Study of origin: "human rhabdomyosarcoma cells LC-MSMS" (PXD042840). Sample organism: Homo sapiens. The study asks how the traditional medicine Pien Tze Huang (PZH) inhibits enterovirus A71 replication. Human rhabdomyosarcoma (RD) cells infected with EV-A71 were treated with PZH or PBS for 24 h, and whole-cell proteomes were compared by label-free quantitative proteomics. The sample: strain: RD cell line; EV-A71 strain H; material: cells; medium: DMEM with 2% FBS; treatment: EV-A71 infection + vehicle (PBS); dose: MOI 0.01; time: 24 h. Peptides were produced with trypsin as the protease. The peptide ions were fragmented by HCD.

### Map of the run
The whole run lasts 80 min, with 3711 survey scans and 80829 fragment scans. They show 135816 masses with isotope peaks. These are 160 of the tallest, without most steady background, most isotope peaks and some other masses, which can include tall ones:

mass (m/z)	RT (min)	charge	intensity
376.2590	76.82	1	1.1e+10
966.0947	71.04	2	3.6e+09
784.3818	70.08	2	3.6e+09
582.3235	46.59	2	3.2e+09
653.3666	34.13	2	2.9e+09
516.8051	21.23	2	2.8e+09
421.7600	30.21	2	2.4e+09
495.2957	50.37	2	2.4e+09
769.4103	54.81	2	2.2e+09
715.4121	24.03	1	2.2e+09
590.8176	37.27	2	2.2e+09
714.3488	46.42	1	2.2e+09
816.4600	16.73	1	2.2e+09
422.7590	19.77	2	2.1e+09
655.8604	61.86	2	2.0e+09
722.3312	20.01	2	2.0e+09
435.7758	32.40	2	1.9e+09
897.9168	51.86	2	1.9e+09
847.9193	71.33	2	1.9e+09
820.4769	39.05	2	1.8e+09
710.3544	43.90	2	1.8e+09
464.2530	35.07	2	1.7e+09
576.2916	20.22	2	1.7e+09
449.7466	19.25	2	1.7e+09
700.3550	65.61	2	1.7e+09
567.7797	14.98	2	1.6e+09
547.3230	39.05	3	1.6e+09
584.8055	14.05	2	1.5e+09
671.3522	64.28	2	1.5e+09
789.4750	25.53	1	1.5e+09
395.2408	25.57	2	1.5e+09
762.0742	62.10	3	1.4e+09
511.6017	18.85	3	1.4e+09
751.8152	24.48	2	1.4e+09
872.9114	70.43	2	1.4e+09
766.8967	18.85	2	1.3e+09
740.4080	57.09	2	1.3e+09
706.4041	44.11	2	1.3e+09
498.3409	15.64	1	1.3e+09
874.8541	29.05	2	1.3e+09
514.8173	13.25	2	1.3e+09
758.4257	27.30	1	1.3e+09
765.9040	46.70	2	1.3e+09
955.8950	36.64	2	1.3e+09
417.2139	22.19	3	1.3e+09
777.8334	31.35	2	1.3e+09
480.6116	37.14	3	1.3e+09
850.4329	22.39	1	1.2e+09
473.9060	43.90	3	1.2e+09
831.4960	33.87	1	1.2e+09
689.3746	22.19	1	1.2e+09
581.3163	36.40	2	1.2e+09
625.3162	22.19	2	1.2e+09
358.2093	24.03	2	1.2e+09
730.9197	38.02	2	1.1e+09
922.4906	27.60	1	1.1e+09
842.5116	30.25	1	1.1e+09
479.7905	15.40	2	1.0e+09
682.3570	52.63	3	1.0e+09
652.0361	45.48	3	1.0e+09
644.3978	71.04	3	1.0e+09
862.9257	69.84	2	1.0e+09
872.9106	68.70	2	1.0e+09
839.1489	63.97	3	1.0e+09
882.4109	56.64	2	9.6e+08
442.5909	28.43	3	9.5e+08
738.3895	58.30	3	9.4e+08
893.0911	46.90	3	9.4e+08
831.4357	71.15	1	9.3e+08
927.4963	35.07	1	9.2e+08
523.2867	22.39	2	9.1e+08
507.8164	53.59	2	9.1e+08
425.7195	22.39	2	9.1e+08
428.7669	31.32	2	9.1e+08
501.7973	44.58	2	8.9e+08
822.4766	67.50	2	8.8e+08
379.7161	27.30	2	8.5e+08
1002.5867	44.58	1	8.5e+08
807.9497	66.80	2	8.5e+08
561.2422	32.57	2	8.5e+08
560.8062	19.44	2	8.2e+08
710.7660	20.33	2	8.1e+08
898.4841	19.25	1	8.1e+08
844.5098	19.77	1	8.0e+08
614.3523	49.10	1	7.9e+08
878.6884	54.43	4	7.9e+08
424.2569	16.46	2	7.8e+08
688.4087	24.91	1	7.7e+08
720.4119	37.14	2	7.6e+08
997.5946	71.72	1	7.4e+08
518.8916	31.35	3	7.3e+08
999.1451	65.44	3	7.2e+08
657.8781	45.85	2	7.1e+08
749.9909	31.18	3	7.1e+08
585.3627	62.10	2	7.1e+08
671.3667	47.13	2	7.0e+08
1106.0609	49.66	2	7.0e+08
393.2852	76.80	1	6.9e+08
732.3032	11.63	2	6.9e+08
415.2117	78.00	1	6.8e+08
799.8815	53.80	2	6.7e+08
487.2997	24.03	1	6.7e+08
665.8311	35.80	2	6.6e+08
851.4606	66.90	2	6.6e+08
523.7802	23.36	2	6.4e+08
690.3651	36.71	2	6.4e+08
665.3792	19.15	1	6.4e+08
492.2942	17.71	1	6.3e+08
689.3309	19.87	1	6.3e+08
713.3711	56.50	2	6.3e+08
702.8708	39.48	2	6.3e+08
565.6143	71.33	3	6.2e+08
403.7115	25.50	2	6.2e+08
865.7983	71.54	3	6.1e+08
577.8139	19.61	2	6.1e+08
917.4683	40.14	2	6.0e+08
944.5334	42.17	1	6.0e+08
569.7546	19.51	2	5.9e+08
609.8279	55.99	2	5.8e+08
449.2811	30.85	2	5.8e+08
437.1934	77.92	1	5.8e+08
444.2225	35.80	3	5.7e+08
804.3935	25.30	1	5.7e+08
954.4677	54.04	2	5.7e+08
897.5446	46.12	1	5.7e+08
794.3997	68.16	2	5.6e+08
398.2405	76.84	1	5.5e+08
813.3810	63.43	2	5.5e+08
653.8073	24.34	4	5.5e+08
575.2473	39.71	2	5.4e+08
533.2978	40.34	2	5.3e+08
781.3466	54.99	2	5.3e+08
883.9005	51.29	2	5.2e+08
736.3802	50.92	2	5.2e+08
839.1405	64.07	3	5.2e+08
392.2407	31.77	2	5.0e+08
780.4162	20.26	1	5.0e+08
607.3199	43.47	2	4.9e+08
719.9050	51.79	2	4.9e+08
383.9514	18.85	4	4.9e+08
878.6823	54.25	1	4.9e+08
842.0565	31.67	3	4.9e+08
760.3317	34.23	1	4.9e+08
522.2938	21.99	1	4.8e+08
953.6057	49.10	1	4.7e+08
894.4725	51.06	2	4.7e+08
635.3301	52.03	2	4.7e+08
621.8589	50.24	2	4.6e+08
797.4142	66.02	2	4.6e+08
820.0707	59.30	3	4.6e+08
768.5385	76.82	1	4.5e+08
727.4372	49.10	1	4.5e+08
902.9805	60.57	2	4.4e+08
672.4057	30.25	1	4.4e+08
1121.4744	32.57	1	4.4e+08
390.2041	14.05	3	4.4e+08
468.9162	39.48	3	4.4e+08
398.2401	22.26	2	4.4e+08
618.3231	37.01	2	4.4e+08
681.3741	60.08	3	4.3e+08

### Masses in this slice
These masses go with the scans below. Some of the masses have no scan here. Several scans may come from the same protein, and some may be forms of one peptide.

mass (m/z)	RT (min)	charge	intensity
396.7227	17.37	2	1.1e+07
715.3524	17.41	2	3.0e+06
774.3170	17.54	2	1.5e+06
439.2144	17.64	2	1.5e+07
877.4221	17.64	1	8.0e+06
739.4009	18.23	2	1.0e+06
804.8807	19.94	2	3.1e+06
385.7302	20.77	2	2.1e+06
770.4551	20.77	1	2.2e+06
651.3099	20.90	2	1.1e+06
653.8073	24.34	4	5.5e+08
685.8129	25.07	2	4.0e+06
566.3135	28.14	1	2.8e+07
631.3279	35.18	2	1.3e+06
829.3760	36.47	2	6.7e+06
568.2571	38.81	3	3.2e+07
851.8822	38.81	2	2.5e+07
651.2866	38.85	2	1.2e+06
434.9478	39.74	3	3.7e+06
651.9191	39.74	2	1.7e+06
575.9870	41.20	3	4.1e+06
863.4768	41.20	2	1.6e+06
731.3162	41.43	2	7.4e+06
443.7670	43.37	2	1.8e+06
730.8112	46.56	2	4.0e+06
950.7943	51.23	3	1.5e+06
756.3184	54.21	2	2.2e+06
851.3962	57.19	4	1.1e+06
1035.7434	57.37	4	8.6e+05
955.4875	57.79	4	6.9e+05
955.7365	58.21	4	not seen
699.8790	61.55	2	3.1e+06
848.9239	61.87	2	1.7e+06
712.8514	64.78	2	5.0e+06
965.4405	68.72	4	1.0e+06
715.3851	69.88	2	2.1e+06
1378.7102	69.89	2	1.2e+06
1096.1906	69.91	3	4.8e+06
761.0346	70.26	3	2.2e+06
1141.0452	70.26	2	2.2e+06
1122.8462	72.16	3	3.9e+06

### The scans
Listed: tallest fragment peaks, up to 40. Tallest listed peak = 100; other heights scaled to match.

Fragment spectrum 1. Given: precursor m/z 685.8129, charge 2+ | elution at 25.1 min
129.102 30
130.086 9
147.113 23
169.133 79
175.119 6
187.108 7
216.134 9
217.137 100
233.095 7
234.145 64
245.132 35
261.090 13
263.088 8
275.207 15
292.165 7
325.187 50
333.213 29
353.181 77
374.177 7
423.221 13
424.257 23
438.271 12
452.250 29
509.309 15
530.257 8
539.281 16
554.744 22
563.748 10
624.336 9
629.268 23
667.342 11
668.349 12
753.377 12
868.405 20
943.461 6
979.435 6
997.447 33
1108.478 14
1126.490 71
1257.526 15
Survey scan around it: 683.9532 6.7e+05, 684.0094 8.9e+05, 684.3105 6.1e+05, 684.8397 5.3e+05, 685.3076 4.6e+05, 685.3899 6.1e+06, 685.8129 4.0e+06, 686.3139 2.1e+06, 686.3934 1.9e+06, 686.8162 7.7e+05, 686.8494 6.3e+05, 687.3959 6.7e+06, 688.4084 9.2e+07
Marked peaks:
y1: 147.113
y2: 275.207
y3: 438.271
y4: 509.309
y5: 624.336
y6: 753.377
y7: 868.405
y8: 997.447
y9: 1126.490
y9^2: 563.748
y10: 1257.526
y10^2: 629.268
b2: 245.132
b3: 374.177
y1-18: 129.102
y1-17: 130.086
y8-18: 979.435
y9-18: 1108.478
y9-18^2: 554.744
a2: 217.137
int. ME-28: 233.095
int. ME: 261.090
int. YK: 292.165
Best candidate: LMEEDEDAYKK (0.99)
Protein: Large ribosomal subunit protein uL18 (RPL5, P46777)

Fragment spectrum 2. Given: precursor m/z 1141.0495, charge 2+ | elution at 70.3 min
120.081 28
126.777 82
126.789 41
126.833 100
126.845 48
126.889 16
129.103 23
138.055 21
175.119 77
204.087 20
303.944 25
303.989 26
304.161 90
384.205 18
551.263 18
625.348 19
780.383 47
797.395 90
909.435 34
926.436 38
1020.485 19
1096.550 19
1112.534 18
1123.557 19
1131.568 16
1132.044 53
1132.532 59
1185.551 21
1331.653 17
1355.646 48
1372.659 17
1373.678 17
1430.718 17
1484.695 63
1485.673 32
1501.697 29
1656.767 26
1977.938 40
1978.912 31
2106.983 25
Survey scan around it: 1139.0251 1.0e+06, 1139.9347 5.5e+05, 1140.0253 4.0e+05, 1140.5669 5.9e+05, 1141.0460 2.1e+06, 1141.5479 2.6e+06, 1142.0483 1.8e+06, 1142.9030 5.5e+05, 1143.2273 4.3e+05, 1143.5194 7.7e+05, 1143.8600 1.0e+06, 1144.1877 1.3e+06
Marked peaks:
y1: 175.119
y2: 304.161
y6: 780.383
y7: 909.435
y9: 1185.551
y11: 1355.646
y12: 1484.695
y14: 1656.767
b5: 625.348
b7: 797.395
b8: 926.436
b10: 1096.550
b12: 1372.659
b13: 1501.697
b17: 1977.938
b18: 2106.983
y17-17^2: 1020.485
prec-18^2: 1132.044
prec-17^2: 1132.532
Imm-F: 120.081
Best candidate: (-17.03)-QLPFRGDEGIFEESFIEER (0.90)
Protein: Sorting nexin-12 (SNX12, Q9UMY4)

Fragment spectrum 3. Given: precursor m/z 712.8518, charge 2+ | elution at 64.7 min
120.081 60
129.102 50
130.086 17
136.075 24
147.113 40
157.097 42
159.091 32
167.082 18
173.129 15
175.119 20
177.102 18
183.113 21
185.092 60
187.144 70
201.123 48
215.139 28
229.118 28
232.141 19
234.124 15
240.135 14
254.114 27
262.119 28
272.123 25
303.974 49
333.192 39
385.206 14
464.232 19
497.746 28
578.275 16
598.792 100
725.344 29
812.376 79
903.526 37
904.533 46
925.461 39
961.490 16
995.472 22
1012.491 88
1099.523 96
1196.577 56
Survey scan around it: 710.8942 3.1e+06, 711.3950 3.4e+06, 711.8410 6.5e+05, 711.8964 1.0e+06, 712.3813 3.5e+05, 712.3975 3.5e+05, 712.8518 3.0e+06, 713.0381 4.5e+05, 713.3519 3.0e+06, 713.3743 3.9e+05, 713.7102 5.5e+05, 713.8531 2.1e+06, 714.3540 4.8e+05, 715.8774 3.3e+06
Marked peaks:
y1: 147.113
y2: 333.192
y3: 464.232
y4: 578.275
y5: 725.344
y6: 812.376
y7: 925.461
y8: 1012.491
y9: 1099.523
y10: 1196.577
y10^2: 598.792
b2: 229.118
y1-18: 129.102
y1-17: 130.086
y8-17: 995.472
y8-18^2: 497.746
a2: 201.123
int. PS-28: 157.097
int. PS-18: 167.082
int. PS: 185.092
int. FN-28: 234.124
int. PSS-18: 254.114
int. FN: 262.119
int. PSS: 272.123
int. PSSL: 385.206
Imm-F: 120.081
Imm-W: 159.091
Best candidate: IDPSSLSFNMWK (0.99)
Protein: Scavenger receptor class B member 1 (SCARB1, Q8WTV0)

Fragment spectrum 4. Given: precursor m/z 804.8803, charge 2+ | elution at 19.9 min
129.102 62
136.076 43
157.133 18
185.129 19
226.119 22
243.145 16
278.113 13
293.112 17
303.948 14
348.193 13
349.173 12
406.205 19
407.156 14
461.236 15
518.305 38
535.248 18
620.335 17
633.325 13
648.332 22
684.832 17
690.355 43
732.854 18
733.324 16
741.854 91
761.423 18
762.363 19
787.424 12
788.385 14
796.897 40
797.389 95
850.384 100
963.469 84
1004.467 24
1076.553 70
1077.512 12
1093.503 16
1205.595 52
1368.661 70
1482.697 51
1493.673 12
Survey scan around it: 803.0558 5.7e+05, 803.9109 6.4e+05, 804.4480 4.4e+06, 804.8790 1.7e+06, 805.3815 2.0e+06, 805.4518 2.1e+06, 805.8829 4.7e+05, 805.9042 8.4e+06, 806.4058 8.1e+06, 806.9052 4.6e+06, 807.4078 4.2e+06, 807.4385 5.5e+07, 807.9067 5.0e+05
Marked peaks:
y4: 461.236
y7: 762.363
y9: 1004.467
b2: 185.129
b3: 348.193
y1-18: 129.102
a2: 157.133
Imm-Y: 136.076
Best candidate: ALYEQNQSDVNEAK (0.90)
Protein: DNA replication complex GINS protein PSF1 (GINS1, Q14691)

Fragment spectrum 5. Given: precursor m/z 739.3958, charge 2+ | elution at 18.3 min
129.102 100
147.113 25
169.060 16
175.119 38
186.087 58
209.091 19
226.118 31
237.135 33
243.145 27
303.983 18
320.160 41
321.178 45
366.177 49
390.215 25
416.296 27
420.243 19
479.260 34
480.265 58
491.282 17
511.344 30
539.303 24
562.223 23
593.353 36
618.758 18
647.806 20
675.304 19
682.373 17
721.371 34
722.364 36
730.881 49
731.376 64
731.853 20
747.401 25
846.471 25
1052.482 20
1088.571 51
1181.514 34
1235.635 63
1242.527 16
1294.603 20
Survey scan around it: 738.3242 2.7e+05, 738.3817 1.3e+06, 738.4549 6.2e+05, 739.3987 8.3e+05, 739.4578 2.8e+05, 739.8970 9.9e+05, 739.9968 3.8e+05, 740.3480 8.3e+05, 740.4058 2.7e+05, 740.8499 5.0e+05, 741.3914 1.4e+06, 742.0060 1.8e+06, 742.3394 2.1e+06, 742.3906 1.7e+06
Marked peaks:
y1: 175.119
y3: 416.296
y6: 747.401
y7: 846.471
y9: 1088.571
y10: 1235.635
y11^2: 682.373
b2: 243.145
b3: 390.215
b6: 731.376
y8-17^2: 479.260
b2-17: 226.118
prec-17^2: 730.881
Best candidate: NKFNQVESDKLR (0.99)
Protein: Polypeptide N-acetylgalactosaminyltransferase 2 (GALNT2, Q10471)

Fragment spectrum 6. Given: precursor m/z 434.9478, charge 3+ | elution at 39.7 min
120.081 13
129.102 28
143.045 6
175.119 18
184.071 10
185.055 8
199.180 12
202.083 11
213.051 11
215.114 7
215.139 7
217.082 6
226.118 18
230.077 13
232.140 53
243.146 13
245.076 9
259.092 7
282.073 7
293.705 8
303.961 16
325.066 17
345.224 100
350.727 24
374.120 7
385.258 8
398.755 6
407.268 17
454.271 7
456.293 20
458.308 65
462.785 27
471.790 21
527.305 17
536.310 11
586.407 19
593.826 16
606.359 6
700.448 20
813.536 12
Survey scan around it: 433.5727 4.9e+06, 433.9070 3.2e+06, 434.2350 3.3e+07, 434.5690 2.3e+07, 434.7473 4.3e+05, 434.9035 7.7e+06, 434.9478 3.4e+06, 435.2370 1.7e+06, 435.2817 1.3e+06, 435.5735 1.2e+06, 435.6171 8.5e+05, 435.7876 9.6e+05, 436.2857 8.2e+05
Marked peaks:
y1: 175.119
y4: 456.293
b5: 606.359
a2: 199.180
Best candidate: LIHLEIKPAIR (0.90)
Protein: Dual specificity mitogen-activated protein kinase kinase 1 (MAP2K1, Q02750) (or a close relative)
Another precursor seems to contribute: NDEELNKLLGR (3+), giving b2 230.077, y2 232.140, y3 345.224, y4 458.308, y5 586.407, y6 700.448, y7 813.536

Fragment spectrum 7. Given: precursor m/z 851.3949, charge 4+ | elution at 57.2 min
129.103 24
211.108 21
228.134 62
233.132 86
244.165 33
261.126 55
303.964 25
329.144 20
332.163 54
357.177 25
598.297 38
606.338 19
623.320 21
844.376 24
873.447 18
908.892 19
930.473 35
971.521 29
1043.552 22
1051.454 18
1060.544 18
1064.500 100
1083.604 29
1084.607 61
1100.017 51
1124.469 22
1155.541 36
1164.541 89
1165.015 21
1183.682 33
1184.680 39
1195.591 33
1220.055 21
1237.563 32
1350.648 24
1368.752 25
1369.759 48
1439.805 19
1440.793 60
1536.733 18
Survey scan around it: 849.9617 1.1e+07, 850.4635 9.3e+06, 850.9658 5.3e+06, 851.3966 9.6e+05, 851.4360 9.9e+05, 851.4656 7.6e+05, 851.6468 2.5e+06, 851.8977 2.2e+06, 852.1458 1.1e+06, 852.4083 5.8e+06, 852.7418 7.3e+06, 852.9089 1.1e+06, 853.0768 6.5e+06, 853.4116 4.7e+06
Marked peaks:
y10: 1195.591
y10^2: 598.297
y14^2: 844.376
y15^2: 908.892
y18^2: 1051.454
b8: 873.447
b9: 930.473
b10: 1043.552
y1-18: 129.103
Best candidate: KVTGNEMLGLEEGDLEDDFDPAQHDQLMQK (0.60)
Protein: Protein KRI1 homolog (KRI1, Q8N9T8), if the peptide is right

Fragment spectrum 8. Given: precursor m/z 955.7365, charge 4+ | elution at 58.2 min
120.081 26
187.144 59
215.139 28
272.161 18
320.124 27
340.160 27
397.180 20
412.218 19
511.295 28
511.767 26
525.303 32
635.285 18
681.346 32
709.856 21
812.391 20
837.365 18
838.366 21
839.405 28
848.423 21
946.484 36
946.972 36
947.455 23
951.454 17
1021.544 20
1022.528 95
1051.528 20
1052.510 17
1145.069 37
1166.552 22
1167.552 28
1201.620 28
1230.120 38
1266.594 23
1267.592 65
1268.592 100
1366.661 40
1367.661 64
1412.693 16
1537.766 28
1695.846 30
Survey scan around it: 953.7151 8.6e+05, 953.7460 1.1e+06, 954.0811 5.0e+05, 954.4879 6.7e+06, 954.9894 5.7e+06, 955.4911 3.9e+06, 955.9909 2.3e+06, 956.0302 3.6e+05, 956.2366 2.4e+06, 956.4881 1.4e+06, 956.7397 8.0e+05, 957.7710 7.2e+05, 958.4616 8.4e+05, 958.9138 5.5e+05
Marked peaks:
y4: 511.295
y7: 812.391
y9: 1022.528
y9^2: 511.767
y13^2: 681.346
y14^2: 709.856
b3: 320.124
b12: 1412.693
b22^2: 1145.069
b23^2: 1201.620
b24^2: 1230.120
int. PGGQ: 340.160
Imm-F: 120.081
Best candidate: GDFFPPERPQQLPHGLGGIGMGLGPGGQPIDAN(+0.98)HLNK (0.50) / GDFFPPERPQQLPHGLGGIGMGLGPGGQPIDANHLN(+0.98)K (0.05)
Protein: Heterogeneous nuclear ribonucleoprotein M (HNRNPM, P52272), if the peptide is right

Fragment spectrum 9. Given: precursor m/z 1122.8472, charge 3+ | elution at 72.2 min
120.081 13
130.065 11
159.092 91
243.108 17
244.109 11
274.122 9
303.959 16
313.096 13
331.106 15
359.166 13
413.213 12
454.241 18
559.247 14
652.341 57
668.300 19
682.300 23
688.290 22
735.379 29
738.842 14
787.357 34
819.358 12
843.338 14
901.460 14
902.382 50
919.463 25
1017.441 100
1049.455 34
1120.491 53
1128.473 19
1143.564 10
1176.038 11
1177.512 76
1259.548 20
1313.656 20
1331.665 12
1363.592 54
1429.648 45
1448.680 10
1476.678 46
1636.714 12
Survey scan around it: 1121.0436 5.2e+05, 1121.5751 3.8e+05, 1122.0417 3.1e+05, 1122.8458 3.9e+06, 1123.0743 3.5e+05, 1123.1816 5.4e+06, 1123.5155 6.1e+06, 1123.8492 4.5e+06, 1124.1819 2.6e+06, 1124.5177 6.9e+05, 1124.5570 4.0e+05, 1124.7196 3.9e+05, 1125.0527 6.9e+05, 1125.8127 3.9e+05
Marked peaks:
y5: 454.241
y7: 652.341
y10: 1017.441
y12: 1259.548
y14: 1429.648
b3: 359.166
b5: 559.247
b6: 688.290
b7: 787.357
b8: 902.382
b9: 1049.455
b10: 1120.491
b11: 1177.512
b12: 1363.592
b12^2: 682.300
b13: 1476.678
b13^2: 738.842
b14: 1636.714
y8-98: 735.379
y10-98: 919.463
y11-17: 1128.473
y14-98: 1331.665
a13: 1448.680
int. NQ: 243.108
int. GW: 244.109
int. LC(+57.02): 274.122
int. GLNQ: 413.213
Imm-F: 120.081
Imm-W: 159.092
Best candidate: RSDAEEVDFAGWLC(+57.02)STIGLNQPST(+79.97)PTHAAGV (0.95)
Protein: Dual specificity mitogen-activated protein kinase kinase 1 (MAP2K1, Q02750)

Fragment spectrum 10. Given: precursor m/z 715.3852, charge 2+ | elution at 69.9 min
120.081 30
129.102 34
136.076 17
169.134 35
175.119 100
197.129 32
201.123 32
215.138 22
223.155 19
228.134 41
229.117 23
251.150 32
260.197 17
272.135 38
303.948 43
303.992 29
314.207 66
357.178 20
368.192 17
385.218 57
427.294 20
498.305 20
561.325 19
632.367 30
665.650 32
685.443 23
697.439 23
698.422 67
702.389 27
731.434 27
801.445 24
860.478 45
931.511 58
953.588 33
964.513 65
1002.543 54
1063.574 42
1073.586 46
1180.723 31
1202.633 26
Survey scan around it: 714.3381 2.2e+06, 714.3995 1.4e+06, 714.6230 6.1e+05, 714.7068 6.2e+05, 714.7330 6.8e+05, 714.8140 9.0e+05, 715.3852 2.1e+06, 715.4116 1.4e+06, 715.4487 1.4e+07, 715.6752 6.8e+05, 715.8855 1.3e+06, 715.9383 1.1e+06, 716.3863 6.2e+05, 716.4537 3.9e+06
Marked peaks:
y2: 260.197
y5: 561.325
y6: 632.367
y7: 731.434
y8: 860.478
y9: 931.511
y10: 1002.543
y11: 1073.586
y12: 1202.633
b3: 228.134
b4: 357.178
y1-18: 129.102
Best candidate: AGVEAAAEVAATEIK (0.99)
Protein: Heterogeneous nuclear ribonucleoprotein M (HNRNPM, P52272)

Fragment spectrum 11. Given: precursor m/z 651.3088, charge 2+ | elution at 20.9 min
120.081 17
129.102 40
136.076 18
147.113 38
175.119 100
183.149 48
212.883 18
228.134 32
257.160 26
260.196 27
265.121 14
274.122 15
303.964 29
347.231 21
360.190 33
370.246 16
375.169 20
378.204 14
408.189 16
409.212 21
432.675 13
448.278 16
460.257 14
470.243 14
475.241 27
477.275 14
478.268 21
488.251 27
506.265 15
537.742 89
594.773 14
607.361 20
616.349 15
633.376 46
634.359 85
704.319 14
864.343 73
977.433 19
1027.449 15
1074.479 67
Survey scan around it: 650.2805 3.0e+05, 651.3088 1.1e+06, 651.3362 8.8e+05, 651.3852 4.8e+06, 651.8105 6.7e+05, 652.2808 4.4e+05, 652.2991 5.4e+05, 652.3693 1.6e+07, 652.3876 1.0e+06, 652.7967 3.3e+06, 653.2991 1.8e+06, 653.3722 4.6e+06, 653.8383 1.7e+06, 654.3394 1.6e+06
Marked peaks:
y1: 175.119
y3: 475.241
y5: 704.319
y6: 864.343
y6^2: 432.675
y7: 977.433
y8: 1074.479
y8^2: 537.742
b2: 228.134
Imm-Y: 136.076
Best candidate: INPIC(+57.02)NDHYR (0.99)
Protein: Lymphokine-activated killer T-cell-originated protein kinase (PBK, Q96KB5)

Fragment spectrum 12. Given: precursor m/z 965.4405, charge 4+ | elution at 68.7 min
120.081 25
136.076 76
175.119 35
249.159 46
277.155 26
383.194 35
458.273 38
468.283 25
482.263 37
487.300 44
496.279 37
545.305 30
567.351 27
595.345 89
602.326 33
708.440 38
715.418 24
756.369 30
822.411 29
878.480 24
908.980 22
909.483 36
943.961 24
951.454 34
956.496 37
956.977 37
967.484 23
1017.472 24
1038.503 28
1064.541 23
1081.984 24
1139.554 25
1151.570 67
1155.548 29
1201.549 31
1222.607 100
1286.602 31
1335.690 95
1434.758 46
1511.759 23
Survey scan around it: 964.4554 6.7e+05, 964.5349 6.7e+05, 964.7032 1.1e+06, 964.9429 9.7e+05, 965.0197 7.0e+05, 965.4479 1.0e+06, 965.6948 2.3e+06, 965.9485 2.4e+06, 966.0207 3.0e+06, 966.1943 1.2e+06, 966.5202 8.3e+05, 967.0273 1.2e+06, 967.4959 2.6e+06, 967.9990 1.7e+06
Marked peaks:
y1: 175.119
y5: 487.300
y6: 602.326
y7: 715.418
y8: 878.480
y9: 1038.503
y10: 1139.554
y14^2: 756.369
y19^2: 1017.472
y20^2: 1081.984
b2: 277.155
a2: 249.159
Imm-F: 120.081
Imm-Y: 136.076
Best candidate: IYEGQVEVTGDEYNVESIDGQPGAFTC(+57.02)YLDAGLAR with a sodium ion in place of a proton (+21.982 Da); the site is not settled (0.40)
Protein: Large ribosomal subunit protein uL18 (RPL5, P46777), if the peptide is right

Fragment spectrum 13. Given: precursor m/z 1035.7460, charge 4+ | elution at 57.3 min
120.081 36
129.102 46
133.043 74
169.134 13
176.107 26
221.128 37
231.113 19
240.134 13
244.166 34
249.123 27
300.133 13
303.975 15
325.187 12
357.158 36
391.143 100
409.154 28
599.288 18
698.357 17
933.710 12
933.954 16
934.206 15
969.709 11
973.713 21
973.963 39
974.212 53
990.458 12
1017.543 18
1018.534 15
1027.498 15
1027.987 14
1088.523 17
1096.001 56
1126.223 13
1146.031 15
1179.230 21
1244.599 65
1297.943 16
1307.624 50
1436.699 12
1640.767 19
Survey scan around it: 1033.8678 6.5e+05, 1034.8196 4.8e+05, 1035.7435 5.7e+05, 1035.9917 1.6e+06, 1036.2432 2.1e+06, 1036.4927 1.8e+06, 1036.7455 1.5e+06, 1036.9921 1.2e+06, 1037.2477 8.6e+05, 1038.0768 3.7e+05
Marked peaks:
y2: 244.166
y13: 1640.767
y18^2: 1096.001
y22^2: 1307.624
y29^3: 1179.230
y31^3: 1244.599
y32^3: 1297.943
y32^4: 973.713
b2: 249.123
b3: 409.154
y1-18: 129.102
b2-18: 231.113
b3-18: 391.143
a2: 221.128
int. PVQ: 325.187
int. C(+57.02)PV: 357.158
int. PVC(+57.02)LE: 599.288
int. PVC(+57.02)LEV: 698.357
Imm-F: 120.081
Imm-C(cam): 133.043
y32^4 isotope: 973.963
y32^4 2nd isotope: 974.212
Best candidate: FTC(+57.02)PVC(+57.02)LEVYEKPVQVPC(+57.02)GHVFC(+57.02)SAC(+57.02)LQEC(+57.02)LKPK (0.60)
Protein: E3 ubiquitin-protein ligase RNF114 (RNF114, Q9Y508), if the peptide is right

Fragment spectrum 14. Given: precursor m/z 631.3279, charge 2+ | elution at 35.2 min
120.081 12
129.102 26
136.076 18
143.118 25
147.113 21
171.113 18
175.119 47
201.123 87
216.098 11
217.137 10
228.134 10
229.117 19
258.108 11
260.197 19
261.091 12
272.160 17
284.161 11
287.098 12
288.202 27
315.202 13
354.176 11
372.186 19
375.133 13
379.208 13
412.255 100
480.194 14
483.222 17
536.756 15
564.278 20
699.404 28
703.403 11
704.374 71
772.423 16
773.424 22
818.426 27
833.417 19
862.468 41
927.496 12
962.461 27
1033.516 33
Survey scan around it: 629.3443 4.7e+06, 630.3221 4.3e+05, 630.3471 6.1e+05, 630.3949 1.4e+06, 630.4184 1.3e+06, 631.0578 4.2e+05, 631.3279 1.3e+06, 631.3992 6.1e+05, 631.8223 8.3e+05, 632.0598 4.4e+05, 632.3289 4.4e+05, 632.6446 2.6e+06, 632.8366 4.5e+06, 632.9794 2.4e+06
Marked peaks:
y1: 147.113
y3: 315.202
y4: 412.255
y7: 699.404
y8: 862.468
b4: 287.098
y1-18: 129.102
y2-17: 201.123
int. GGL: 228.134
Imm-Y: 136.076
Best candidate: GDGGLYSSLPPAK (0.99)
Protein: Tumor necrosis factor receptor superfamily member 16 (NGFR, P08138)

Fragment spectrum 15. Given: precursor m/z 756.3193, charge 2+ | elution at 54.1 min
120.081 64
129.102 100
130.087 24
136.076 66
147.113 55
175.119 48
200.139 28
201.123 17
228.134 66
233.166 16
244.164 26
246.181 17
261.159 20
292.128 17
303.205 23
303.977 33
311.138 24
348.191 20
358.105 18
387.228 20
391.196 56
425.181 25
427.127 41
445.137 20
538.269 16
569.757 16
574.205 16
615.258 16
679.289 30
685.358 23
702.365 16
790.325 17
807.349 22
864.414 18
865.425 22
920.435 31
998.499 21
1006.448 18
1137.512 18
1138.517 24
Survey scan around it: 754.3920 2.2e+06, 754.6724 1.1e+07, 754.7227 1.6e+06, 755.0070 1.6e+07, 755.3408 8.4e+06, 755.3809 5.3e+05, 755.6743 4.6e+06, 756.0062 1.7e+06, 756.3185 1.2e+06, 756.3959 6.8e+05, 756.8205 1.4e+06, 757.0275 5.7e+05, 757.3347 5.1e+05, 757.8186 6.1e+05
Marked peaks:
y1: 147.113
y4: 348.191
y7: 679.289
y8: 807.349
y9: 920.435
b3: 358.105
b4: 445.137
y1-18: 129.102
y1-17: 130.087
y8-17: 790.325
y11-17: 1137.512
b4-18: 427.127
b5-18: 574.205
Imm-F: 120.081
y11-17 isotope: 1138.517
Best candidate: C(+39.99)DVSFLQSEDGSGK (0.70)
Protein: Hexokinase-2 (HK2, P52789), if the peptide is right

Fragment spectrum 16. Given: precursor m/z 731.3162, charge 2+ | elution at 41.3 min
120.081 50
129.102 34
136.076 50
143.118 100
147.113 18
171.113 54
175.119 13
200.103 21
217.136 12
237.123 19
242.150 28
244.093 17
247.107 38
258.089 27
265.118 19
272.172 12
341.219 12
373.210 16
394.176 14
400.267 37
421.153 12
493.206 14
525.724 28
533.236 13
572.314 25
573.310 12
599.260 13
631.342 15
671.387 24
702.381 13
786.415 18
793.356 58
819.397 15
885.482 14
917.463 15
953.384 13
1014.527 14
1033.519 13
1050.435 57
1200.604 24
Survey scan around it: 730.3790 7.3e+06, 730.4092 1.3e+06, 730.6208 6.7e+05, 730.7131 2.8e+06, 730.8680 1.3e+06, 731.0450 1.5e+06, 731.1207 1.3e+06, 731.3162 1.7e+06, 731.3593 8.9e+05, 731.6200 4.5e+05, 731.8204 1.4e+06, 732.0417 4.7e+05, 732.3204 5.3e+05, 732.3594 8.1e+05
Marked peaks:
y1: 147.113
y3: 373.210
y4: 533.236
y6: 793.356
y7: 953.384
y8: 1050.435
y8^2: 525.724
y9^2: 599.260
b2: 265.118
y1-18: 129.102
b2-18: 247.107
b3-18: 394.176
a2: 237.123
int. PC(+57.02): 258.089
int. C(+57.02)PY: 421.153
Imm-F: 120.081
Imm-Y: 136.076
Best candidate: YTFPC(+57.02)PYC(+57.02)PEK (0.99)
Protein: E3 ubiquitin-protein ligase RNF114 (RNF114, Q9Y508)
Another precursor seems to contribute: AVAVVAHQQLSEGEHYWEVDVGDKPR (4+), giving b2 171.113, y1 175.119, b3 242.150, y2 272.172, b4 341.219, y3 400.267, y5 572.314, y6 671.387, y7 786.415, y8 885.482, y9 1014.527, y10 1200.604

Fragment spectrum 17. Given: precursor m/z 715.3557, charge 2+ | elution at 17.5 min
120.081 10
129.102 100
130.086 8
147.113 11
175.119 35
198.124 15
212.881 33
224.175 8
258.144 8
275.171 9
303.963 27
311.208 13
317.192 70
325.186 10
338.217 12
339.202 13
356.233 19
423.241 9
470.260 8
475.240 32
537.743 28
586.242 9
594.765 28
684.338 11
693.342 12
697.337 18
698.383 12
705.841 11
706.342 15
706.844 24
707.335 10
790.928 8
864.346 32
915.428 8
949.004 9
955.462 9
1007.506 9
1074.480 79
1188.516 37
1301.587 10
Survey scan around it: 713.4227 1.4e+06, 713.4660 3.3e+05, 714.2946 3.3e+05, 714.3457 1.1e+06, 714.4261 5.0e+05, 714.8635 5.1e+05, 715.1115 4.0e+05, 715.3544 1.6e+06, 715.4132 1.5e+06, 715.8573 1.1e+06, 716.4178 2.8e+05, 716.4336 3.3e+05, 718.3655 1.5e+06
Against scan 11, the neutral mass is about 128.09 Da heavier. Recurring here: that scan's y1, y3, y6, y8 and y8^2. Shifted by that mass: that scan's b2 to 356.233 (b3 here).
Marked peaks:
y1: 175.119
y3: 475.240
y6: 864.346
y8: 1074.480
y8^2: 537.743
y9: 1188.516
y9^2: 594.765
y10: 1301.587
b3: 356.233
b8: 955.462
y9-17^2: 586.242
b2-18: 224.175
b3-18: 338.217
b3-17: 339.202
b5-17^2: 275.171
prec-18^2: 706.342
prec-17^2: 706.844
int. INP: 325.186
Best candidate: KINPIC(+57.02)NDHYR (0.99)
Protein: Lymphokine-activated killer T-cell-originated protein kinase (PBK, Q96KB5)

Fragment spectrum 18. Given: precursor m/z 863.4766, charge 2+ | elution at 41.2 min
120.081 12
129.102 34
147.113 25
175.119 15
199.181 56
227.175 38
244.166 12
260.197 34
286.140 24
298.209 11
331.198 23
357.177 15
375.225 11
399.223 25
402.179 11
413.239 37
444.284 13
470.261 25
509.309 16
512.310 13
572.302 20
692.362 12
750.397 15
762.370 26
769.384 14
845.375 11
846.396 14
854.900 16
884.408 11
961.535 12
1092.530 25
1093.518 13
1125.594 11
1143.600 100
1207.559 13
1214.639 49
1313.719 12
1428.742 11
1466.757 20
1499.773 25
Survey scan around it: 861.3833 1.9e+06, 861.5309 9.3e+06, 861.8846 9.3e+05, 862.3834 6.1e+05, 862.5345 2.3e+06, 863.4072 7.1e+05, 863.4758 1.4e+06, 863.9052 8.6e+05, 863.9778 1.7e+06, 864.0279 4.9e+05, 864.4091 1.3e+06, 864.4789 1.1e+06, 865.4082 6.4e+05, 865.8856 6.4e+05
Marked peaks:
y1: 147.113
y2: 260.197
y3: 375.225
y10: 1143.600
y10^2: 572.302
y11: 1214.639
y12: 1313.719
y13: 1428.742
y14: 1499.773
y14^2: 750.397
b2: 227.175
b3: 298.209
b4: 413.239
b5: 512.310
b14: 1466.757
y1-18: 129.102
y10-18: 1125.594
a2: 199.181
int. ADV: 286.140
int. ADVA: 357.177
int. IADV: 399.223
Best candidate: LIADVAPSAIREN(+0.98)DIK (0.90)
Protein: Flap endonuclease 1 (FEN1, P39748)

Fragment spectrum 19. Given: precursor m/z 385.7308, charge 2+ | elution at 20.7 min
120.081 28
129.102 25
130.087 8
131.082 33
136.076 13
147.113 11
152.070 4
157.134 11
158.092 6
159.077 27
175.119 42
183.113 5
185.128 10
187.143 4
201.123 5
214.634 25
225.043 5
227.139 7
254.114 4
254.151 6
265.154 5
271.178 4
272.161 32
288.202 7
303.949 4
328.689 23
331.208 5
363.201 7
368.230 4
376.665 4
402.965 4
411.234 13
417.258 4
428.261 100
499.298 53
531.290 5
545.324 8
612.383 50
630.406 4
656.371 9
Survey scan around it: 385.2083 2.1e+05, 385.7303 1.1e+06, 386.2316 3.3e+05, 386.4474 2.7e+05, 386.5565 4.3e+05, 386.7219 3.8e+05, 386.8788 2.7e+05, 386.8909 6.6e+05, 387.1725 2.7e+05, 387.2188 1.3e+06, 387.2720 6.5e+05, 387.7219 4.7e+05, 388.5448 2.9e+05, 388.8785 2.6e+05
Marked peaks:
y1: 175.119
y3: 331.208
y4: 428.261
y4^2: 214.634
y5: 499.298
y6: 612.383
b2: 159.077
b3: 272.161
y1-17: 158.092
y4-17: 411.234
b3-18: 254.151
a2: 131.082
int. AL-28: 157.134
int. AL: 185.128
Best candidate: SALAPGVR (0.99)
Protein: E3 ubiquitin-protein ligase RNF114 (RNF114, Q9Y508)

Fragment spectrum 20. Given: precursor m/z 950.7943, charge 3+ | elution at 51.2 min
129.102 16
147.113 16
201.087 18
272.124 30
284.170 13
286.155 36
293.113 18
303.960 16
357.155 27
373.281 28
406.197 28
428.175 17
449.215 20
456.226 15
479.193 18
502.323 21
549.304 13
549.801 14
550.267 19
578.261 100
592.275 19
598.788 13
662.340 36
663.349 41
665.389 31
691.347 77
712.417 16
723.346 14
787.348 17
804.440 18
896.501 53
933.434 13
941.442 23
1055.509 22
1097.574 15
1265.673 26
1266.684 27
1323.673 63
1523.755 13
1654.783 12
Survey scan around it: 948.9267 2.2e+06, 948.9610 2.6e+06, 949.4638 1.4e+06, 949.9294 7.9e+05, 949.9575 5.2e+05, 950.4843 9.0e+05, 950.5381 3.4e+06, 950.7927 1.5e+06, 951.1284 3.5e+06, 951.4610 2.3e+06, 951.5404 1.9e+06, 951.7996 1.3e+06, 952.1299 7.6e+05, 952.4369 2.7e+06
Marked peaks:
y1: 147.113
y2: 284.170
y6: 712.417
y8: 896.501
y12: 1323.673
y12^2: 662.340
y14: 1523.755
y15: 1654.783
y19^2: 1055.509
b2: 201.087
b3: 272.124
y1-18: 129.102
b7-18: 723.346
int. NNQ: 357.155
int. EPSN: 428.175
int. PMQV: 456.226
Best candidate: EAALNNQPMQVMAEPSNEPSPALFHK (0.90)
Protein: Histone-lysine N-methyltransferase SMYD1 (SMYD1, Q8NB12)

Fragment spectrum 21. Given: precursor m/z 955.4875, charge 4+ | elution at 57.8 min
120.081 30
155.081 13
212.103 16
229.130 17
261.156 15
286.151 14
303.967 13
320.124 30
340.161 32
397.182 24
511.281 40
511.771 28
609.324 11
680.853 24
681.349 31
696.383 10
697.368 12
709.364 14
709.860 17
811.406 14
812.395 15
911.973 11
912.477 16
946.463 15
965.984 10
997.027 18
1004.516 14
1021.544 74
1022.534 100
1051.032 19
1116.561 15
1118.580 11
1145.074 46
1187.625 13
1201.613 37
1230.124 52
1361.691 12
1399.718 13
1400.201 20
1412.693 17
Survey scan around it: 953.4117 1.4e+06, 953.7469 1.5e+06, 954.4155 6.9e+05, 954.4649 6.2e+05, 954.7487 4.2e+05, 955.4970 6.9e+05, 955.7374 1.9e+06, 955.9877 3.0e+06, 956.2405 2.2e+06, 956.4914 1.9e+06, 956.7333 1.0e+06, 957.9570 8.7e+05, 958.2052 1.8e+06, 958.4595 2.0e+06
Marked peaks:
y2: 261.156
y6: 696.383
y7: 811.406
y9: 1021.544
y9^2: 511.281
y13^2: 680.853
y14^2: 709.364
y35^4: 912.477
b3: 320.124
b12: 1412.693
b18^2: 965.984
b19^2: 1022.534
b20^2: 1051.032
b21^2: 1116.561
b22^2: 1145.074
b23^2: 1201.613
b24^2: 1230.124
b28^2: 1399.718
y9-17: 1004.516
int. GP: 155.081
int. GPG: 212.103
int. ER: 286.151
int. PGGQ: 340.161
Imm-F: 120.081
y13^2 isotope: 681.349
y14^2 isotope: 709.860
Best candidate: GDFFPPERPQQLPHGLGGIGMGLGPGGQPIDANHLNK (0.90)
Protein: Heterogeneous nuclear ribonucleoprotein M (HNRNPM, P52272)

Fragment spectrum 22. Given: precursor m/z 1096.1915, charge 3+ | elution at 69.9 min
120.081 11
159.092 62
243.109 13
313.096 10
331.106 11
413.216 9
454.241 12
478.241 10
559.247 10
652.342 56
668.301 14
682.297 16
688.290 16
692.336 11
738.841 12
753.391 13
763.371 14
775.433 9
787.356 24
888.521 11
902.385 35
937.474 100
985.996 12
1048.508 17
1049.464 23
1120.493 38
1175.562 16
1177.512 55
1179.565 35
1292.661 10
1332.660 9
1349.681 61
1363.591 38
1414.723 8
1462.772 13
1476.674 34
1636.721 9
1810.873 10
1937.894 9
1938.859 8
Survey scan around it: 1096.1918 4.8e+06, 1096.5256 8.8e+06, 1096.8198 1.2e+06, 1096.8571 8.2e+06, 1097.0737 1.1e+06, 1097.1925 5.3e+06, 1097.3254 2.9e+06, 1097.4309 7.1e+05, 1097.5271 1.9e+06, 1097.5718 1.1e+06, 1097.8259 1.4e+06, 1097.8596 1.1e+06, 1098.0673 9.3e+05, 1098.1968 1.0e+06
Against scan 9, this peptide measures about 79.97 Da lighter. Shared peaks include that scan's b11, b12, b12^2, b13, b13^2, b14, y5 and y7. Shifted by that mass: scan 9's y10 to 937.474, y12 to 1179.565, y14 to 1349.681.
Marked peaks:
y5: 454.241
y7: 652.342
y8: 753.391
y10: 937.474
y12: 1179.565
y13: 1292.661
y14: 1349.681
y15: 1462.772
y18: 1810.873
b5: 559.247
b6: 688.290
b7: 787.356
b8: 902.385
b10: 1120.493
b11: 1177.512
b12: 1363.591
b12^2: 682.297
b13: 1476.674
b13^2: 738.841
b14: 1636.721
y11-17: 1048.508
y14-17: 1332.660
int. NQ: 243.109
int. GLNQ: 413.216
int. PTHAA: 478.241
Imm-F: 120.081
Imm-W: 159.092
Best candidate: RSDAEEVDFAGWLC(+57.02)STIGLNQPSTPTHAAGV (0.99)
Protein: Dual specificity mitogen-activated protein kinase kinase 1 (MAP2K1, Q02750)

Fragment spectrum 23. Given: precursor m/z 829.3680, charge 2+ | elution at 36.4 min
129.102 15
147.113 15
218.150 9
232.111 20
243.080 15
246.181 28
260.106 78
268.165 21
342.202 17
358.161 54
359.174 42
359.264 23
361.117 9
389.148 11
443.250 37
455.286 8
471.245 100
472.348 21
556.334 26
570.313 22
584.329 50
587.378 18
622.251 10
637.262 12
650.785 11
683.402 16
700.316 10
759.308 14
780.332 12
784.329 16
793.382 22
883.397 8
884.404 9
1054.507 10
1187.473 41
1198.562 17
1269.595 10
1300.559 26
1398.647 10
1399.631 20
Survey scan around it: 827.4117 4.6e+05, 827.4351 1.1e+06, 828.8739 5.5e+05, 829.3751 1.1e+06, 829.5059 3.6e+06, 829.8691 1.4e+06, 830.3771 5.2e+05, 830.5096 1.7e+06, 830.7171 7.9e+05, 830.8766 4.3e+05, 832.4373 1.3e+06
Marked peaks: no assignments
Best candidate: unknown

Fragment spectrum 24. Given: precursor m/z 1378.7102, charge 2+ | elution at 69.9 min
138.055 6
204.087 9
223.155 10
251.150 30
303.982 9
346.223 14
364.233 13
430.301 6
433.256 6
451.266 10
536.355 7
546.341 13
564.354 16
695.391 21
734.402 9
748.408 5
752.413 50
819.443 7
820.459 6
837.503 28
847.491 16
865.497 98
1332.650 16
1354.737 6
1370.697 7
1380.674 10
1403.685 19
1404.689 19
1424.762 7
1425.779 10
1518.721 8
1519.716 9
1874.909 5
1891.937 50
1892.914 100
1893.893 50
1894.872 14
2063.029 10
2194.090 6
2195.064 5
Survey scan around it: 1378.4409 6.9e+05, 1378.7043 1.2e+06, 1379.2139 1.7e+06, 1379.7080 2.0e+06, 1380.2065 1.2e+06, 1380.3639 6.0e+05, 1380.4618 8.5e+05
Marked peaks:
y4: 430.301
y7: 748.408
y8: 819.443
y13: 1332.650
y14: 1403.685
y15: 1518.721
b2: 251.150
b3: 364.233
b4: 451.266
b5: 564.354
b6: 695.391
b7: 752.413
b8: 865.497
b13: 1424.762
b3-18: 346.223
b4-18: 433.256
b5-18: 546.341
b7-18: 734.402
b8-18: 847.491
a2: 223.155
a5: 536.355
a8: 837.503
y14 isotope: 1404.689
y15 isotope: 1519.716
Best candidate: HLLSLMGIPYLDAPSEAEASC(+57.02)AALVK (0.99)
Protein: Flap endonuclease 1 (FEN1, P39748)

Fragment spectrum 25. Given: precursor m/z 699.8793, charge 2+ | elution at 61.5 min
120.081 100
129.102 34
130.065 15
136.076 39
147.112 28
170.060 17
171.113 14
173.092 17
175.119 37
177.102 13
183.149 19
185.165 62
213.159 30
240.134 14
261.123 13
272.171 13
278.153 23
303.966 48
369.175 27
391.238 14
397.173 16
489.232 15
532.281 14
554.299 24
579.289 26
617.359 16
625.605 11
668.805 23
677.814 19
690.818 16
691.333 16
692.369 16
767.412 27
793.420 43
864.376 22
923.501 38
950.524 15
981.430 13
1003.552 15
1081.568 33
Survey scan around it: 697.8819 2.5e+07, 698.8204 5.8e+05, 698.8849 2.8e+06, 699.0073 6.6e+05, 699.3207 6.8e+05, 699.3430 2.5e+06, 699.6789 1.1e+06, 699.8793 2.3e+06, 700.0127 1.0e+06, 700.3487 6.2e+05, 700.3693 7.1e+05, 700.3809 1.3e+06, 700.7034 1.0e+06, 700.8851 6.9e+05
Marked peaks:
y1: 147.112
y2: 278.153
y3: 391.238
y4: 554.299
y6: 767.412
y8: 923.501
y10: 1081.568
b2: 171.113
y1-18: 129.102
y2-17: 261.123
y10-18^2: 532.281
Imm-F: 120.081
Imm-Y: 136.076
Best candidate: LGFGTGVNVYLMK (0.99)
Protein: Lymphokine-activated killer T-cell-originated protein kinase (PBK, Q96KB5)

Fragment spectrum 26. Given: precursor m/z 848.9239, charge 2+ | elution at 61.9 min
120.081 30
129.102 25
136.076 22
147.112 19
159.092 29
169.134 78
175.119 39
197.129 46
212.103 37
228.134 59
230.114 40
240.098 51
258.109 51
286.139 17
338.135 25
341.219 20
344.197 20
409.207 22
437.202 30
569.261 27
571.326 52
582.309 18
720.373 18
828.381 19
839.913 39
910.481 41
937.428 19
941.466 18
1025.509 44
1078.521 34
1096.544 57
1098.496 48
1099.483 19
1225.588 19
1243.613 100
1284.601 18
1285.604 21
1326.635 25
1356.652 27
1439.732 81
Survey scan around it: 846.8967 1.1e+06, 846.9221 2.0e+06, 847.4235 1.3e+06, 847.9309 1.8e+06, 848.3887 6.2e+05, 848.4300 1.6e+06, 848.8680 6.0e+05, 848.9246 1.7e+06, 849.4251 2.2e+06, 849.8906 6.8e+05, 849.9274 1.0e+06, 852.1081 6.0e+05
Marked peaks:
y1: 175.119
y4: 582.309
y7: 910.481
y8: 1025.509
y9: 1096.544
y10: 1243.613
y12: 1439.732
y12^2: 720.373
b2: 258.109
b2-18: 240.098
b3-17: 338.135
b4-17: 437.202
a2: 230.114
prec-18^2: 839.913
int. PV-28: 169.134
int. PV: 197.129
int. NI: 228.134
int. PVF: 344.197
Imm-F: 120.081
Imm-Y: 136.076
Best candidate: QEPVFADTNIYMLR (0.99)
Protein: Histone-lysine N-methyltransferase SMYD1 (SMYD1, Q8NB12)

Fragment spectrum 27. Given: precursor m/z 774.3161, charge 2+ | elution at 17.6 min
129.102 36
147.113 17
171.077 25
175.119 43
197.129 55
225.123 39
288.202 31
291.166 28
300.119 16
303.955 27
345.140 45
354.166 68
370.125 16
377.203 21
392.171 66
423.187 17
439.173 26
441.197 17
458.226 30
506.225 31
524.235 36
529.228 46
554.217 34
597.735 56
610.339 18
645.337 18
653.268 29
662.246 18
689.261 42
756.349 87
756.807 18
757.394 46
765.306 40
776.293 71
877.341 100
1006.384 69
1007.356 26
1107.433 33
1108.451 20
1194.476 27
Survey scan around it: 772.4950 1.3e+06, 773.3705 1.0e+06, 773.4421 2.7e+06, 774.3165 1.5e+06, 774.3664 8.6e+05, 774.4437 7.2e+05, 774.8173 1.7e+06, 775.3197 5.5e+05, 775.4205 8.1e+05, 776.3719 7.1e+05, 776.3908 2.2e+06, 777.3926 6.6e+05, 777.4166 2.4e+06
Marked peaks:
y1: 175.119
y3: 392.171
y4: 529.228
y5: 689.261
y6: 776.293
y7: 877.341
y7^2: 439.173
y8: 1006.384
y9: 1107.433
y9^2: 554.217
y10^2: 597.735
b2: 225.123
b3: 354.166
b4: 441.197
b4-18: 423.187
b5-18: 524.235
a2: 197.129
prec-18^2: 765.306
Best candidate: (-17.03)-QIESTETSC(+57.02)HGC(+57.02)R (0.99)
Protein: E3 ubiquitin-protein ligase RNF114 (RNF114, Q9Y508)

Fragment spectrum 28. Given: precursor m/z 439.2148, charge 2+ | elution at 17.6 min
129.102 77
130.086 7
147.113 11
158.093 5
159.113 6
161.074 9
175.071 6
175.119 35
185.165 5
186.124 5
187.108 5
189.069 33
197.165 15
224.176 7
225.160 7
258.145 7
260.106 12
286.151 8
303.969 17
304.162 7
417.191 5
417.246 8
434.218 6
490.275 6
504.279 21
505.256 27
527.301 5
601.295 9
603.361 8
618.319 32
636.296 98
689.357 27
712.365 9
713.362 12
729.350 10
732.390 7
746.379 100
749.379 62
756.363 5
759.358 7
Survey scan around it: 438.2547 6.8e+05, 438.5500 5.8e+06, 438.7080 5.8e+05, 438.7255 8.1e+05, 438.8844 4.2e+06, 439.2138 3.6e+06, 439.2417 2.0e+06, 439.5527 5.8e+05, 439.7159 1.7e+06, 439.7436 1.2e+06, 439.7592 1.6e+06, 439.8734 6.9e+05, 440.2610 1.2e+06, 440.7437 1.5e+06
Marked peaks:
y1: 175.119
y2: 304.162
y3: 417.246
y4: 504.279
y5: 618.319
y6: 689.357
y7: 746.379
b2: 189.069
b3: 260.106
y1-17: 158.093
y2-18: 286.151
y5-17: 601.295
y7-17: 729.350
a2: 161.074
Best candidate: MGANSLER (0.99)
Protein: Heterogeneous nuclear ribonucleoprotein M (HNRNPM, P52272)

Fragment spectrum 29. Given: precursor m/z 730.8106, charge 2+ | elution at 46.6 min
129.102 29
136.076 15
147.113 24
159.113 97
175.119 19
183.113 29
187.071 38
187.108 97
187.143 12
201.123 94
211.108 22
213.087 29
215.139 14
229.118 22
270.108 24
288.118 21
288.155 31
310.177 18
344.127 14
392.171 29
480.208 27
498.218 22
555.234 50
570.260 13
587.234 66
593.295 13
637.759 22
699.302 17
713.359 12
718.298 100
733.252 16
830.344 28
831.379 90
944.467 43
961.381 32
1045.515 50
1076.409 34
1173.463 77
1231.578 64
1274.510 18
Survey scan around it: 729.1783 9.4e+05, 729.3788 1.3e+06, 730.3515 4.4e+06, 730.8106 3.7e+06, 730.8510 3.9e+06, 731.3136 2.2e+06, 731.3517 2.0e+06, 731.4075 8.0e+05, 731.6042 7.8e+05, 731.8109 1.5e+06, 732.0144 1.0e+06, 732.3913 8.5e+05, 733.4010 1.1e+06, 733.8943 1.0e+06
Marked peaks:
y1: 147.113
y2: 310.177
y4: 570.260
y5: 699.302
y6: 830.344
y7: 961.381
y8: 1076.409
y9: 1173.463
y9^2: 587.234
y10: 1274.510
y10^2: 637.759
b2: 187.108
b3: 288.155
y1-18: 129.102
a2: 159.113
int. VT-18: 183.113
int. VT: 201.123
int. PD: 213.087
int. PDM: 344.127
int. PDMMEE: 733.252
Imm-Y: 136.076
Best candidate: SVTPDMMEEMYK (0.99)
Protein: Large ribosomal subunit protein uL18 (RPL5, P46777)

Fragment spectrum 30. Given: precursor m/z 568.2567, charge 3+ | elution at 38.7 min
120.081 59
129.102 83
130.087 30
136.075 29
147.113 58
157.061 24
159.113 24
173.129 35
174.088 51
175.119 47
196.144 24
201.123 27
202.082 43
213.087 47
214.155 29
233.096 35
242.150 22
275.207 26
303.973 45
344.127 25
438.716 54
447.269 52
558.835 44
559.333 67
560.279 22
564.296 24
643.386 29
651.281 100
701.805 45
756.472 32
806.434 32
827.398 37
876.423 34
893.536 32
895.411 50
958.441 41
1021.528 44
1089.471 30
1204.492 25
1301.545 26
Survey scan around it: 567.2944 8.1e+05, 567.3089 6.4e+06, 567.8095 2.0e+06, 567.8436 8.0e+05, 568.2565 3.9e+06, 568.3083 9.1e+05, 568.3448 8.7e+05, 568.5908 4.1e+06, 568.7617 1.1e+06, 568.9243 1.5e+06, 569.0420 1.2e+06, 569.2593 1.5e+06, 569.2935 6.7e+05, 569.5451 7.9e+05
Marked peaks:
y1: 147.113
y2: 275.207
y6: 827.398
y7: 958.441
y8: 1089.471
y9: 1204.492
y10: 1301.545
y10^2: 651.281
y11^2: 701.805
b2: 202.082
y1-18: 129.102
y1-17: 130.087
a2: 174.088
int. PDM: 344.127
Imm-Y: 136.075
Best candidate: NSVTPDMMEEMYKK (0.99)
Protein: Large ribosomal subunit protein uL18 (RPL5, P46777)

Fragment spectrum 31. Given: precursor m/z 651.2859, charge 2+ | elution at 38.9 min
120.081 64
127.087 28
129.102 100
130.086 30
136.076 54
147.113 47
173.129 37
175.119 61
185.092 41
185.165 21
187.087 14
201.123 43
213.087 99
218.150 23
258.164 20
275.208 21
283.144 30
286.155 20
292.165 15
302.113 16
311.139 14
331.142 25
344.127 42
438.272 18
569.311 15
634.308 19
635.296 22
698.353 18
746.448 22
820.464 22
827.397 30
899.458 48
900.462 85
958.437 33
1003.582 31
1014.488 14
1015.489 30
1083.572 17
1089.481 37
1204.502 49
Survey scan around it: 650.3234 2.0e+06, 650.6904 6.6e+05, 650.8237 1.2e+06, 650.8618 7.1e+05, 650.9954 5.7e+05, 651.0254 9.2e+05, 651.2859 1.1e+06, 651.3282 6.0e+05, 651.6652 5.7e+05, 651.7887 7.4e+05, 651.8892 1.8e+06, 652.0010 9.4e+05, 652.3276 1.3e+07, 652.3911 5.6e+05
Against scan 30, the neutral mass is about 401.19 Da lighter. The two peak together, so the shorter may have broken off the longer in the ion source. Recurring here: that scan's y1, y2, y6, y7, y8 and y9.
Marked peaks:
y1: 147.113
y2: 275.208
y3: 438.272
y4: 569.311
y5: 698.353
y6: 827.397
y7: 958.437
y8: 1089.481
y9: 1204.502
b2: 213.087
b3: 344.127
y1-18: 129.102
y1-17: 130.086
a2: 185.092
Imm-Y: 136.076
Best candidate: PDMMEEMYKK (0.99)
Protein: Large ribosomal subunit protein uL18 (RPL5, P46777)

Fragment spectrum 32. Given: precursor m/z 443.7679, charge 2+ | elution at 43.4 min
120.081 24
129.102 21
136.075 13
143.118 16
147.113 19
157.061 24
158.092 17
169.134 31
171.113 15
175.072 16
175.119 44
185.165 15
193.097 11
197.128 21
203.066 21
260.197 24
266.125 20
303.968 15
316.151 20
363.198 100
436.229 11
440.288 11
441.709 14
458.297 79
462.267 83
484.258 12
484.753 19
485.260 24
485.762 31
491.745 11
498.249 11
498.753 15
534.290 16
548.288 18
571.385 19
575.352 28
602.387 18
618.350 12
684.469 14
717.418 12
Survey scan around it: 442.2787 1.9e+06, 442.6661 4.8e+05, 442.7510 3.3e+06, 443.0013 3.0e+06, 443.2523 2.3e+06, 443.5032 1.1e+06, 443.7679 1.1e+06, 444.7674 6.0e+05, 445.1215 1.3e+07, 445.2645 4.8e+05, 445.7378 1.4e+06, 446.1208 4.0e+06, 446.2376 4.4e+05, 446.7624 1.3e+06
Marked peaks:
y1: 147.113
y2: 260.197
y4: 458.297
y5: 571.385
y6: 684.469
b2: 203.066
b3: 316.151
y1-18: 129.102
y4-18: 440.288
a2: 175.072
Best candidate: SDLIPTIK (0.99)
Protein: DNA replication complex GINS protein PSF1 (GINS1, Q14691)

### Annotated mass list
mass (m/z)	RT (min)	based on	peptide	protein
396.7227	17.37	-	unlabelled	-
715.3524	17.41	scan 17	KINPIC(+57.02)NDHYR	PBK
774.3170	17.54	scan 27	(-17.03)-QIESTETSC(+57.02)HGC(+57.02)R	RNF114
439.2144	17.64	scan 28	MGANSLER	HNRNPM
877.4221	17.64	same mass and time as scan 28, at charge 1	MGANSLER	HNRNPM
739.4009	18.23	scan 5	NKFNQVESDKLR	GALNT2
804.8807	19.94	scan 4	ALYEQNQSDVNEAK	GINS1
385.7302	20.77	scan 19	SALAPGVR	RNF114
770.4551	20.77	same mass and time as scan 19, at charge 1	SALAPGVR	RNF114
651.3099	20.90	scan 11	INPIC(+57.02)NDHYR	PBK
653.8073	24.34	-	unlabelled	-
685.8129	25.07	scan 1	LMEEDEDAYKK	RPL5
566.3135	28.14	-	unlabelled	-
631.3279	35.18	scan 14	GDGGLYSSLPPAK	NGFR
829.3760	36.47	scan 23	unlabelled	-
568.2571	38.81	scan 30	NSVTPDMMEEMYKK	RPL5
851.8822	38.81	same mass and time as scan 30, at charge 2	NSVTPDMMEEMYKK	RPL5
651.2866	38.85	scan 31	PDMMEEMYKK	RPL5
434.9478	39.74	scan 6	LIHLEIKPAIR	MAP2K1 (or a close relative)
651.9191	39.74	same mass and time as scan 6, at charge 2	LIHLEIKPAIR	MAP2K1 (or a close relative)
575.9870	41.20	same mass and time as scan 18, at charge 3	LIADVAPSAIREN(+0.98)DIK	FEN1
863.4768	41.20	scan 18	LIADVAPSAIREN(+0.98)DIK	FEN1
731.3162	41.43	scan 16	YTFPC(+57.02)PYC(+57.02)PEK	RNF114
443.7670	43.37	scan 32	SDLIPTIK	GINS1
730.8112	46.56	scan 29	SVTPDMMEEMYK	RPL5
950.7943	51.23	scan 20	EAALNNQPMQVMAEPSNEPSPALFHK	SMYD1
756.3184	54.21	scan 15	C(+39.99)DVSFLQSEDGSGK (uncertain)	HK2, if the peptide is right
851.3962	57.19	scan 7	KVTGNEMLGLEEGDLEDDFDPAQHDQLMQK (uncertain)	KRI1, if the peptide is right
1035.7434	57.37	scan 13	FTC(+57.02)PVC(+57.02)LEVYEKPVQVPC(+57.02)GHVFC(+57.02)SAC(+57.02)LQEC(+57.02)LKPK (uncertain)	RNF114, if the peptide is right
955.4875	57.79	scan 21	GDFFPPERPQQLPHGLGGIGMGLGPGGQPIDANHLNK	HNRNPM
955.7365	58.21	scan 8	GDFFPPERPQQLPHGLGGIGMGLGPGGQPIDAN(+0.98)HLNK (uncertain)	HNRNPM, if the peptide is right
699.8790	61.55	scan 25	LGFGTGVNVYLMK	PBK
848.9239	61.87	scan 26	QEPVFADTNIYMLR	SMYD1
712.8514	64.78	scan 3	IDPSSLSFNMWK	SCARB1
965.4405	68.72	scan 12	IYEGQVEVTGDEYNVESIDGQPGAFTC(+57.02)YLDAGLAR plus a sodium ion in place of a proton (+21.982 Da), site not determined (only a guess)	RPL5, if the peptide is right
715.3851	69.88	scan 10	AGVEAAAEVAATEIK	HNRNPM
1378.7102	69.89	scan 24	HLLSLMGIPYLDAPSEAEASC(+57.02)AALVK	FEN1
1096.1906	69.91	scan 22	RSDAEEVDFAGWLC(+57.02)STIGLNQPSTPTHAAGV	MAP2K1
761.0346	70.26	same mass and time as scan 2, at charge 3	(-17.03)-QLPFRGDEGIFEESFIEER	SNX12
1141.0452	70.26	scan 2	(-17.03)-QLPFRGDEGIFEESFIEER	SNX12
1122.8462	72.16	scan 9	RSDAEEVDFAGWLC(+57.02)STIGLNQPST(+79.97)PTHAAGV	MAP2K1

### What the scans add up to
- Scans 1, 29, 30 and 31: 4 peptides of Large ribosomal subunit protein uL18 (RPL5, P46777). These scans cover residues 211-221 and 229-242 of its 297 residues. Scan 12 may belong here too.
- Scans 4 and 32: 2 peptides of DNA replication complex GINS protein PSF1 (GINS1, Q14691). These scans cover residues 38-51 and 56-63 of its 196 residues.
- Scans 6, 9 and 22: 2 peptides of Dual specificity mitogen-activated protein kinase kinase 1 (MAP2K1, Q02750). These scans cover residues 98-108 and 363-393 of its 393 residues. 1 of the peptides could also come from a close relative.
- Scans 10, 21 and 28: 3 peptides of Heterogeneous nuclear ribonucleoprotein M (HNRNPM, P52272). These scans cover residues 3-17, 286-322 and 571-578 of its 730 residues. Scan 8 may belong here too.
- Scans 11, 17 and 25: 3 peptides of Lymphokine-activated killer T-cell-originated protein kinase (PBK, Q96KB5). These scans cover residues 38-50 and 65-75 of its 322 residues.
- Scans 16, 19 and 27: 3 peptides of E3 ubiquitin-protein ligase RNF114 (RNF114, Q9Y508). These scans cover residues 69-76, 83-95 and 139-149 of its 228 residues. Scan 13 may belong here too.
- Scans 18 and 24: 2 peptides of Flap endonuclease 1 (FEN1, P39748). These scans cover residues 9-24 and 143-168 of its 380 residues.
- Scans 20 and 26: 2 peptides of Histone-lysine N-methyltransferase SMYD1 (SMYD1, Q8NB12). These scans cover residues 339-352 and 463-488 of its 490 residues.